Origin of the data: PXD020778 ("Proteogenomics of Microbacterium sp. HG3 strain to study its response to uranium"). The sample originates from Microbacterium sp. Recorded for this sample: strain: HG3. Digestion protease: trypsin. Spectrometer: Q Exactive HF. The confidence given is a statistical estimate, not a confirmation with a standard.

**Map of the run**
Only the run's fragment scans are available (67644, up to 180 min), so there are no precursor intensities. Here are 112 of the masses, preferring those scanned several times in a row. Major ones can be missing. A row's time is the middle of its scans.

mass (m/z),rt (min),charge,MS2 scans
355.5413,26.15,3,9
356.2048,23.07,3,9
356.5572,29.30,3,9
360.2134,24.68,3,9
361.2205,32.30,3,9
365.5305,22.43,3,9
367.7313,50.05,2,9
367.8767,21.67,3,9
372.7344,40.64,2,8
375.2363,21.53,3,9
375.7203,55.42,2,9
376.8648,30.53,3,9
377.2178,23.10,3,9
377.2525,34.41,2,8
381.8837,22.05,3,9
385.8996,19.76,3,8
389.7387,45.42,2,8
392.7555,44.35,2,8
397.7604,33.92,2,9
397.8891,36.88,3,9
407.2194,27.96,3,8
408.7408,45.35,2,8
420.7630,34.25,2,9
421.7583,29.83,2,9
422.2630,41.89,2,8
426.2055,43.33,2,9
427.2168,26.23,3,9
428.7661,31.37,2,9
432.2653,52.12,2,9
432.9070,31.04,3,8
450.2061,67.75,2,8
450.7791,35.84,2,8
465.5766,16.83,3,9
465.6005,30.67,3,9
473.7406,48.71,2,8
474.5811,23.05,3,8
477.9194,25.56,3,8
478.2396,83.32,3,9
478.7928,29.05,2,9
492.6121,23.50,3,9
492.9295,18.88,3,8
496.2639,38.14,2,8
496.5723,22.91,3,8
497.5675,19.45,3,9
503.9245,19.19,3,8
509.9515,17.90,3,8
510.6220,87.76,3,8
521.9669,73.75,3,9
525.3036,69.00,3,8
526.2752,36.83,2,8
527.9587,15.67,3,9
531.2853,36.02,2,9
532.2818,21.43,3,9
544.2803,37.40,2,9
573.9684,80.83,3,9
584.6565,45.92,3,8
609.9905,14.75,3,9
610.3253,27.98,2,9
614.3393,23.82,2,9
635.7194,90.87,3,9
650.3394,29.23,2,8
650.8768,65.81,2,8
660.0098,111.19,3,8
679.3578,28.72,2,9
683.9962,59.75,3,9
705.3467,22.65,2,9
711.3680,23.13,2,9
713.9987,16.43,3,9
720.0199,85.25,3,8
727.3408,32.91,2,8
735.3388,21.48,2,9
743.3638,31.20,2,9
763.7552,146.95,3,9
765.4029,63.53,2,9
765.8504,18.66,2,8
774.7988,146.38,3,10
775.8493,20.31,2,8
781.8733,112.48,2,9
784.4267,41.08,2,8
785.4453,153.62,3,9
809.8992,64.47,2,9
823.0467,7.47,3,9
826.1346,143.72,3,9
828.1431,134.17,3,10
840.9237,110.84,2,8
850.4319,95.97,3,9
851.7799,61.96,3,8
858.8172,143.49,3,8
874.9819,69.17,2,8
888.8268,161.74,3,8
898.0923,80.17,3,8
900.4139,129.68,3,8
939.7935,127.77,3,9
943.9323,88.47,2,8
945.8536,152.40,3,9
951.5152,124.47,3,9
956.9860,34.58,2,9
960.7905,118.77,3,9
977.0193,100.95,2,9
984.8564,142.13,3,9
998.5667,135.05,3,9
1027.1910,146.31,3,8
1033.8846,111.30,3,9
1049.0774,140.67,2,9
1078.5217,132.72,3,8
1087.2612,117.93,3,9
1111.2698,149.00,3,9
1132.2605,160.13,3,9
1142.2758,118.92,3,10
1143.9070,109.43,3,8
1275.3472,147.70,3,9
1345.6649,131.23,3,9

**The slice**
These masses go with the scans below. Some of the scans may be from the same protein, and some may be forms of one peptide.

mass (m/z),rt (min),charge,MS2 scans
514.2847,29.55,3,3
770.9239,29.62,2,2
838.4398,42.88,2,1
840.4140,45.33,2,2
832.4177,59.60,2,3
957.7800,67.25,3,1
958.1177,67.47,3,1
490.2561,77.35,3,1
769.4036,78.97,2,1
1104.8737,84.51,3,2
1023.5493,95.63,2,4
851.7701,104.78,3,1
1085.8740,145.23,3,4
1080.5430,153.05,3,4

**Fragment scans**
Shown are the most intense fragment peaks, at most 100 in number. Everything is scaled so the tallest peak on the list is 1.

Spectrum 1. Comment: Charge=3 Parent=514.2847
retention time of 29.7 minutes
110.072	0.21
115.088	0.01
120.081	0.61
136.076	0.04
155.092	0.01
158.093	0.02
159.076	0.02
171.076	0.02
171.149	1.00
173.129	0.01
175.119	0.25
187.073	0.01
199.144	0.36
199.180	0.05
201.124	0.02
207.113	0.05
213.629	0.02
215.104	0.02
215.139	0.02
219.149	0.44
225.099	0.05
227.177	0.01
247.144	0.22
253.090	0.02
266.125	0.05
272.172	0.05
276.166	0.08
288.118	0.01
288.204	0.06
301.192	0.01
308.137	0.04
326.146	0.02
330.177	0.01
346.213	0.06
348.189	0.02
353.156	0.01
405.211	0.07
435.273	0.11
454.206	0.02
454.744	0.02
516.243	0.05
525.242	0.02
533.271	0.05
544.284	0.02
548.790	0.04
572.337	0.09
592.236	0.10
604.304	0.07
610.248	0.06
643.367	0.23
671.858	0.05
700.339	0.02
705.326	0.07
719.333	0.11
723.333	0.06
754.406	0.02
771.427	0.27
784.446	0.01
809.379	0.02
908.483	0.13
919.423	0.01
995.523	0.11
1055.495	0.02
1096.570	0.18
Peaks accounted for: 175.12 = y1 +R; 288.20 = y2 +I; 435.27 = y3 +F; 572.34 = y4 +H; 643.37 = y5 +A; 771.43 = y6 +Q; 908.48 = y7 +H; 454.74 = y7^2+; 995.52 = y8 +S; 1096.57 = y9 +T; 548.79 = y9^2+; 671.86 = y11^2+ +FV; 199.14 = b2 +VV; 346.21 = b3 +F; 158.09 = y1-NH3; 754.41 = y6-NH3; 171.15 = a2; 173.13 = internal VT-CO; 201.12 = internal VT; 219.15 = internal VF-CO; 225.10 = internal SH; 247.14 = internal VF; 266.13 = internal HQ; 308.14 = internal TSH-H2O; 326.15 = internal TSH; 353.16 = internal SHQ; 454.21 = internal TSHQ; 110.07 = immonium H; 120.08 = immonium F
Proposed peptides:
- VVFVTSHQAHFIR (confidence 99%)

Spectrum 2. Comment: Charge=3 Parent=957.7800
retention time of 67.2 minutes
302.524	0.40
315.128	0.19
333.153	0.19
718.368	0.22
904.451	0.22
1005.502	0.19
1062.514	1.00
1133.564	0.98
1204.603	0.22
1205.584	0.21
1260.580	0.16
Peaks accounted for: 718.37 = y6; 904.45 = y7 +W; 1005.50 = y8 +T; 1062.51 = y9 +G; 1133.56 = y10 +A; 1204.60 = y11 +A; 1260.58 = b13; 315.13 = internal DQA
Proposed peptides:
- LATDRSDASGTNAYDQAAGTWSDEVLR via the M+1 peak (confidence 90%)

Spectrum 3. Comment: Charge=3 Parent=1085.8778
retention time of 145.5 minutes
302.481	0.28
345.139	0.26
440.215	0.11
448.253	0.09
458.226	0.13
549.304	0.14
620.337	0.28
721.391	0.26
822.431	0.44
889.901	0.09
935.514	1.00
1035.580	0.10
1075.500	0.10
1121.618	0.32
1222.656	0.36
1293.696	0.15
Peaks accounted for: 448.25 = y4; 549.30 = y5 +T; 620.34 = y6 +A; 721.39 = y7 +T; 822.43 = y8 +T; 935.51 = y9 +I; 1121.62 = y11 +SV; 1222.66 = y12 +T; 1293.70 = y13 +A; 345.14 = b4; 458.23 = b5 +I; 1075.50 = b10; 440.22 = b5-H2O
Proposed peptides:
- ASADILNDQFLNM[Oxidation]DLGDLATSVITTATSSVR (confidence 90%)

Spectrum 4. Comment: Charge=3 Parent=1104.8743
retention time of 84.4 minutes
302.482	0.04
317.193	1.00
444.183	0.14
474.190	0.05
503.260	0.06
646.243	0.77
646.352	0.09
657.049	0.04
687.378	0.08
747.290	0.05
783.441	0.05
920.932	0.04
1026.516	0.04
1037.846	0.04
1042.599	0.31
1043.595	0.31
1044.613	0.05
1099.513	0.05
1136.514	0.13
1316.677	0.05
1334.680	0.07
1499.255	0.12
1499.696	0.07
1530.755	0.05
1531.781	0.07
Peaks accounted for: 317.19 = y3 +AAR; 503.26 = y5 +AD; 687.38 = y7 +AI; 1042.60 = y10 +ELI; 1530.76 = y16; 474.19 = b4; 646.24 = b6 +GD; 747.29 = b7 +T; 783.44 = y8-NH3; 444.18 = internal DDRG; 1043.60 = y10 M+1
Proposed peptides:
- SDDRGDTPSNGRGPVTGIGSASADELIAIADAAR (confidence 60%)
- other (confidence 40%)

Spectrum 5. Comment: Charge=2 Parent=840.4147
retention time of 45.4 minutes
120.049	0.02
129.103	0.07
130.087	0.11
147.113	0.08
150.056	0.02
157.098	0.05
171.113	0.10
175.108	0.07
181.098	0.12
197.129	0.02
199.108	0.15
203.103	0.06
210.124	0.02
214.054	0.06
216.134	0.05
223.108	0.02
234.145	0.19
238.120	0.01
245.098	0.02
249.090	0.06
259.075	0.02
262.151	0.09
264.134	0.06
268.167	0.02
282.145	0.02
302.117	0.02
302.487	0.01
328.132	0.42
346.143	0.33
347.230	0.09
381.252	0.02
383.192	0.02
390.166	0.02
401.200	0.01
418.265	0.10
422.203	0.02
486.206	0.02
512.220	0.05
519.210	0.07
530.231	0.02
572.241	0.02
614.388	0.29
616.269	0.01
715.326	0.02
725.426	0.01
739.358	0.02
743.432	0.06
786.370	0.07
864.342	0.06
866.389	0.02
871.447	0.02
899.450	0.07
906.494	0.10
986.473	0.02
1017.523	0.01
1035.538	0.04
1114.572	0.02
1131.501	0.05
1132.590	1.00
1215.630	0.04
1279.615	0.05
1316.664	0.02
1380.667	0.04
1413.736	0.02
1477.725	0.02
Peaks accounted for: 147.11 = y1 +K; 234.15 = y2 +S; 347.23 = y3 +L; 418.27 = y4 +A; 614.39 = y6 +PV; 743.43 = y7 +E; 906.49 = y8 +Y; 1035.54 = y9 +E; 1132.59 = y10 +P; 1279.62 = y11 +M[Oxidation]; 1380.67 = y12 +T; 1477.73 = y13 +P; 739.36 = y13^2+; 203.10 = b2 +TT; 401.20 = b4 +PT; 129.10 = y1-H2O; 130.09 = y1-NH3; 216.13 = y2-H2O; 725.43 = y7-H2O; 1017.52 = y9-H2O; 1114.57 = y10-H2O; 1215.63 = y11-CH4SO; 1413.74 = y13-CH4SO; 282.15 = b3-H2O; 383.19 = b4-H2O; 530.23 = b5-H2O; 175.11 = a2; 171.11 = internal VA; 181.10 = internal TP-H2O; 197.13 = internal PV; 199.11 = internal TP; 249.09 = internal TM[Oxidation]; 268.17 = internal PVA; 328.13 = internal PTM[Oxidation]-H2O; 346.14 = internal PTM[Oxidation]; 381.25 = internal PVAL; 390.17 = internal PEY; 519.21 = internal PEYE; 572.24 = internal PTM[Oxidation]PE; 715.33 = internal PEYEPV
Proposed peptides:
- TTPTM[Oxidation]PEYEPVALSK (confidence 99%)

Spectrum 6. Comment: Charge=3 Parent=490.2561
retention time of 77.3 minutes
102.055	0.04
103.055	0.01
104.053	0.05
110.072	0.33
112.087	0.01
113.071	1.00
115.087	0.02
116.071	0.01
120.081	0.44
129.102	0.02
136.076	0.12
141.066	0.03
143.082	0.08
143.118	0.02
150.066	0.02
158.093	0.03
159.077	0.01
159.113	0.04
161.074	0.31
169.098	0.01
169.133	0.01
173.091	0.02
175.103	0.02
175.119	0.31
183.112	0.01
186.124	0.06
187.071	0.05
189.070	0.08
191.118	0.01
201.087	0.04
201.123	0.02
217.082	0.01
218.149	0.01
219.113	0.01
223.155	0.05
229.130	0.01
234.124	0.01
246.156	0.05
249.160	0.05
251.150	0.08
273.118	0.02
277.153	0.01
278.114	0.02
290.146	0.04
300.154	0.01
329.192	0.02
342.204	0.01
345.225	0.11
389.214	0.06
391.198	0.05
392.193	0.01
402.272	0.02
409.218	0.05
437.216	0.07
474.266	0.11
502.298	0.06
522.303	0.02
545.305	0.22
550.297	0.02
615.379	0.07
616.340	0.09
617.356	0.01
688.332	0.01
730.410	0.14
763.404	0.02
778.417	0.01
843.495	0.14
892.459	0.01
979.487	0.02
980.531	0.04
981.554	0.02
Peaks accounted for: 175.12 = y1 +R; 246.16 = y2 +A; 345.23 = y3 +V; 474.27 = y4 +E; 545.31 = y5 +A; 616.34 = y6 +A; 763.40 = y7 +F; 892.46 = y8 +E; 979.49 = y9 +S; 277.15 = b2 +LY; 391.20 = b3 +N; 158.09 = y1-NH3; 229.13 = y2-NH3; 688.33 = b6-H2O; 249.16 = a2; 300.15 = internal AEV; 102.06 = immonium E; 112.09 = immonium R-NH3; 120.08 = immonium F; 136.08 = immonium Y
Proposed peptides:
- LYNVSEFAAEVAR (confidence 90%)
Apparently also in the isolation window: GMGELHLDILVDR (3+, m/z 489.92): 189.07 = b2; 290.15 = y2; 389.21 = y3; 502.30 = y4; 615.38 = y5; 730.41 = y6; 843.50 = y7

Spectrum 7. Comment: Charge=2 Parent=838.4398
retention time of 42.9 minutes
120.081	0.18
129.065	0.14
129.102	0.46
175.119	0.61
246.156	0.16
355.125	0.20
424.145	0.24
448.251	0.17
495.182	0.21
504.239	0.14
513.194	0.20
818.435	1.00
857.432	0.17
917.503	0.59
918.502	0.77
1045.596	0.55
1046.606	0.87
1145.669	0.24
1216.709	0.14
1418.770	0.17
Peaks accounted for: 175.12 = y1 +R; 448.25 = y4 +ATT; 818.44 = y8; 917.50 = y9 +V; 1045.60 = y10 +K; 857.43 = b8; 355.13 = b3-H2O; 513.19 = b5-H2O; 918.50 = y9 M+1; 1046.61 = y10 M+1
Proposed peptides:
- EQDSAVKVGEALATTR via the M+1 peak (confidence 90%)

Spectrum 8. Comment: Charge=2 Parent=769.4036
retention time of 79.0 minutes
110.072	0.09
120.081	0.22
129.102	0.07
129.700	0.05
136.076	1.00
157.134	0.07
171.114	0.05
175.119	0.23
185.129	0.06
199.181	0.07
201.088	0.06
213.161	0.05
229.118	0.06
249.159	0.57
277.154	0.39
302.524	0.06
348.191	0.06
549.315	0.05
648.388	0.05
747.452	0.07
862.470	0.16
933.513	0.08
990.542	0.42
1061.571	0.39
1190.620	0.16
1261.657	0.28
Peaks accounted for: 175.12 = y1 +R; 549.32 = y4 +INF; 648.39 = y5 +V; 747.45 = y6 +V; 862.47 = y7 +D; 933.51 = y8 +A; 990.54 = y9 +G; 1061.57 = y10 +A; 1190.62 = y11 +E; 1261.66 = y12 +A; 277.15 = b2 +YL; 348.19 = b3 +A; 249.16 = a2; 157.13 = internal LA-CO; 185.13 = internal LA; 201.09 = internal AE; 213.16 = internal VI; 120.08 = immonium F; 136.08 = immonium Y
Proposed peptides:
- YLAEAGADVVINFR (confidence 99%)

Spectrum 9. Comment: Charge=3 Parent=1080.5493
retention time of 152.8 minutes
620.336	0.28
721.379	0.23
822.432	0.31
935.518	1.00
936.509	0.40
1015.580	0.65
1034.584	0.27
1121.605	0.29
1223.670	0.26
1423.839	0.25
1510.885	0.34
Relative to scan 3, this peptide measures about 15.99 Da lighter. Shared peaks include scan 3's y6, y7, y8, y9 and y11.
Peaks accounted for: 620.34 = y6; 721.38 = y7 +T; 822.43 = y8 +T; 935.52 = y9 +I; 1034.58 = y10 +V; 1121.61 = y11 +S
Proposed peptides:
- ASADILNDQFLNMDLGDLATSVITTATSSVR (confidence 60%)
- other (confidence 40%)

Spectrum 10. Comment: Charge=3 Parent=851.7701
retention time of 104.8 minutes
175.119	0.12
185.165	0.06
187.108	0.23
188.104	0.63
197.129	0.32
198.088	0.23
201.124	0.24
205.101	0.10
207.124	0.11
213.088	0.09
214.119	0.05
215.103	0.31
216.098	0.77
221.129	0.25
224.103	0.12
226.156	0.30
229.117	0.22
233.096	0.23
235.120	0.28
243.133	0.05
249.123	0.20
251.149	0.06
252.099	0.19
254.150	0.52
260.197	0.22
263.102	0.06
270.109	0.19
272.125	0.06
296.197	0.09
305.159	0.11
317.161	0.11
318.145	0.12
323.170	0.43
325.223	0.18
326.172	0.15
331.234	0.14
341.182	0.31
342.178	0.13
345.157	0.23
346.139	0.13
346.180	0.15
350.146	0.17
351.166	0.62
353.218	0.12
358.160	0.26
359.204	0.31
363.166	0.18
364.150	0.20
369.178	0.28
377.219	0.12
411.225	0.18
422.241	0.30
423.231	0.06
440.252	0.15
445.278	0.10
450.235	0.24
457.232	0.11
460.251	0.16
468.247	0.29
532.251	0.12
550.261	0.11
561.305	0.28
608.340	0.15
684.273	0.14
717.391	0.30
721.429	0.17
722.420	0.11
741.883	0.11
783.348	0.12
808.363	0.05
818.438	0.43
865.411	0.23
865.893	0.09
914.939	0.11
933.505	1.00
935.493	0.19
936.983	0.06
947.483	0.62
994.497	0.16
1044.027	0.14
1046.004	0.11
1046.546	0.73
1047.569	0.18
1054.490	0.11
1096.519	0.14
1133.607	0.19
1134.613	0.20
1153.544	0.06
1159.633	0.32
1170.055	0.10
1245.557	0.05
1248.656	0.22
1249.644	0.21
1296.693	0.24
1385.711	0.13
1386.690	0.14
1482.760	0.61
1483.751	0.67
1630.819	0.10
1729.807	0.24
Peaks accounted for: -
Proposed peptides: unknown
Seems to contain ions of: NTFTDFVSC[Carbamidomethyl]GEHLVETGVTTPSR (3+, m/z 852.07): 175.12 = y1; 216.10 = b2; 359.20 = y3; 363.17 = b3; 460.25 = y4; 717.39 = y7; 818.44 = y8; 947.48 = y9; 1046.55 = y10; 1159.63 = y11; 1296.69 = y12; 1482.76 = y14; 1729.81 = y16

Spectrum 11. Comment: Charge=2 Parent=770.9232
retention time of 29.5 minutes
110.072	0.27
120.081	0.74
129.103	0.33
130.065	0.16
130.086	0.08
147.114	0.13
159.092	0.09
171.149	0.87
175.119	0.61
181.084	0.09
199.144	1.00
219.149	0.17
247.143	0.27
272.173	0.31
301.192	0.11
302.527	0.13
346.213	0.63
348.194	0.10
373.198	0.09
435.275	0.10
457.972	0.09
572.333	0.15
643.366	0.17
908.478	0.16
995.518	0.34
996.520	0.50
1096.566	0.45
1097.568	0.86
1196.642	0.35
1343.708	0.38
The same neutral mass as scan 1, at another charge and at about the same time. Recurring here: that scan's b3, y1, y3, y4, y5, y7, y8 and y9.
Peaks accounted for: 175.12 = y1 +R; 435.28 = y3 +FI; 572.33 = y4 +H; 643.37 = y5 +A; 908.48 = y7 +HQ; 995.52 = y8 +S; 1096.57 = y9 +T; 199.14 = b2 +VV; 346.21 = b3 +F; 171.15 = a2; 219.15 = internal VF-CO; 247.14 = internal VF; 348.19 = internal FVT; 110.07 = immonium H; 120.08 = immonium F
Proposed peptides:
- VVFVTSHQAHFIR (confidence 99%)

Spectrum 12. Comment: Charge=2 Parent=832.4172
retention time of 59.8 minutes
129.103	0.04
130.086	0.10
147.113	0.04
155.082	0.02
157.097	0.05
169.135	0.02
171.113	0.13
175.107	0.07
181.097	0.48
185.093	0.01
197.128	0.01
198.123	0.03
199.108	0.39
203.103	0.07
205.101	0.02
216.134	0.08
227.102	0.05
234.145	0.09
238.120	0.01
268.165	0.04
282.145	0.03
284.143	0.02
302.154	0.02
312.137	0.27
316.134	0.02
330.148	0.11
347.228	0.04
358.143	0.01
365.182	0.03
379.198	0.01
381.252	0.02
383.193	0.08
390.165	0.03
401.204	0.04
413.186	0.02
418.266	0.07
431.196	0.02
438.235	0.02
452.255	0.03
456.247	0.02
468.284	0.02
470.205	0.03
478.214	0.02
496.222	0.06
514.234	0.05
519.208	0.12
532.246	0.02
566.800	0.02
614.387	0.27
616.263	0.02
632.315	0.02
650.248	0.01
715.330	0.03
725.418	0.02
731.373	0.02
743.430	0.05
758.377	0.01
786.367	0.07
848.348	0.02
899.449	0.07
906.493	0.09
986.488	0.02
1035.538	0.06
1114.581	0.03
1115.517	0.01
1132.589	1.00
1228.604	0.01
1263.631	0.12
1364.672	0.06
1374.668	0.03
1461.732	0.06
Relative to scan 5, this peptide measures about 16.00 Da lighter. Recurring here: scan 5's y2, y3, y4, y6, y7, y8, y9 and y10. Moved by the same mass, divided by the ion's charge: that scan's y11 to 1263.63, y12 to 1364.67, y13 to 1461.73, y13^2+ to 731.37.
Peaks accounted for: 147.11 = y1 +K; 234.15 = y2 +S; 347.23 = y3 +L; 418.27 = y4 +A; 614.39 = y6 +PV; 743.43 = y7 +E; 906.49 = y8 +Y; 1035.54 = y9 +E; 1132.59 = y10 +P; 566.80 = y10^2+; 1263.63 = y11 +M; 632.32 = y11^2+; 1364.67 = y12 +T; 1461.73 = y13 +P; 731.37 = y13^2+; 203.10 = b2 +TT; 401.20 = b4 +PT; 532.25 = b5 +M; 129.10 = y1-H2O; 130.09 = y1-NH3; 216.13 = y2-H2O; 725.42 = y7-H2O; 1114.58 = y10-H2O; 185.09 = b2-H2O; 282.15 = b3-H2O; 383.19 = b4-H2O; 514.23 = b5-H2O; 175.11 = a2; 169.14 = internal PV-CO; 171.11 = internal VA; 181.10 = internal TP-H2O; 197.13 = internal PV; 199.11 = internal TP; 227.10 = internal PE; 268.17 = internal PVA; 312.14 = internal PTM-H2O; 330.15 = internal PTM; 358.14 = internal MPE; 381.25 = internal PVAL; 390.17 = internal PEY; 431.20 = internal TPTM; 468.28 = internal PVALS; 519.21 = internal PEYE; 616.26 = internal PEYEP; 715.33 = internal PEYEPV
Proposed peptides:
- TTPTMPEYEPVALSK (confidence 99%)

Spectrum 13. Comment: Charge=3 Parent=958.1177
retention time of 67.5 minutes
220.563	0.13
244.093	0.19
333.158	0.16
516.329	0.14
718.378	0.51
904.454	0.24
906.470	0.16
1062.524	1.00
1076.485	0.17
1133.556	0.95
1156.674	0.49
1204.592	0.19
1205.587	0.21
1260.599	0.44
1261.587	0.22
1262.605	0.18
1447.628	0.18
Peaks accounted for: 718.38 = y6; 904.45 = y7 +W; 1062.52 = y9 +GT; 1133.56 = y10 +A; 1204.59 = y11 +A; 1260.60 = b13; 244.09 = internal DQ; 1205.59 = y11 M+1
Proposed peptides:
- LATDRSDASGTNAYDQAAGTWSDEVLR via the M+2 peak (confidence 60%)
- other (confidence 40%)

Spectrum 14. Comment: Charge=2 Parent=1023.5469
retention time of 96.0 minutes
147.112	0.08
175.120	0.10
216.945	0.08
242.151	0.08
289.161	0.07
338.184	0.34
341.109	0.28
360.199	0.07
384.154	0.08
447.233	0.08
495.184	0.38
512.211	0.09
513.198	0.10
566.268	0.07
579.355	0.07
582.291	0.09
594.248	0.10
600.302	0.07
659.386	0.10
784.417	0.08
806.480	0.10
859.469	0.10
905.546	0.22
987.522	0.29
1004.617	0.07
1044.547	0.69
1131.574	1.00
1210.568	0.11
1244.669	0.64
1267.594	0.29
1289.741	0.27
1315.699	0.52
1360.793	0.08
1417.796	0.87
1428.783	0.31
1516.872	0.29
Peaks accounted for: 175.12 = y1 +R; 289.16 = y3 +GG; 360.20 = y4 +A; 447.23 = y5 +S; 659.39 = y7 +IV; 859.47 = y9 +AE; 987.52 = y11 +GA; 1044.55 = y12 +G; 1131.57 = y13 +S; 1244.67 = y14 +L; 1315.70 = y15 +A; 1428.78 = y16 +L; 600.30 = b7-H2O; 784.42 = b9-H2O
Proposed peptides:
- TSALSSALALSGGAAEIVSAGGR (confidence 99%)
Apparently also in the isolation window: QGDGATVGAGDLVVVQYLGVK (2+, m/z 1023.55): 147.11 = y1; 579.36 = y5; 806.48 = y7; 905.55 = y8; 1004.62 = y9; 1360.79 = y13; 1516.87 = y15

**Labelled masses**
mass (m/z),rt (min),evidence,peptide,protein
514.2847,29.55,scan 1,VVFVTSHQAHFIR,SDR family NAD(P)-dependent oxidoreductase (A0AAD4A0A2)
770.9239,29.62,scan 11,VVFVTSHQAHFIR,SDR family NAD(P)-dependent oxidoreductase (A0AAD4A0A2)
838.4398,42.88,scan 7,EQDSAVKVGEALATTR via the M+1 peak,-
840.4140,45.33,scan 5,TTPTM[Oxidation]PEYEPVALSK,SDR family NAD(P)-dependent oxidoreductase (A0AAD4A0A2)
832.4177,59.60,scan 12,TTPTMPEYEPVALSK,SDR family NAD(P)-dependent oxidoreductase (A0AAD4A0A2)
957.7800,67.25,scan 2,LATDRSDASGTNAYDQAAGTWSDEVLR via the M+1 peak,-
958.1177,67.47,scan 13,LATDRSDASGTNAYDQAAGTWSDEVLR via the M+2 peak (uncertain),-
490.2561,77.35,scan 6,LYNVSEFAAEVAR,a variant or close relative of SDR family NAD(P)-dependent oxidoreductase (A0AAD4A0A2)
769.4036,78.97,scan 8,YLAEAGADVVINFR,SDR family NAD(P)-dependent oxidoreductase (A0AAD4A0A2)
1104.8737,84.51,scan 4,SDDRGDTPSNGRGPVTGIGSASADELIAIADAAR (uncertain),-
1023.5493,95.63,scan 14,TSALSSALALSGGAAEIVSAGGR,-
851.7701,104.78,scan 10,unassigned,-
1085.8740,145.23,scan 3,ASADILNDQFLNM[Oxidation]DLGDLATSVITTATSSVR,-
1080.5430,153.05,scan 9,ASADILNDQFLNMDLGDLATSVITTATSSVR (uncertain),-

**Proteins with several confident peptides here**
- Scans 1, 5, 6, 8, 11 and 12: 4 peptides of SDR family NAD(P)-dependent oxidoreductase (F6W70_08195, A0AAD4A0A2, Microbacterium maritypicum) or of its close relatives.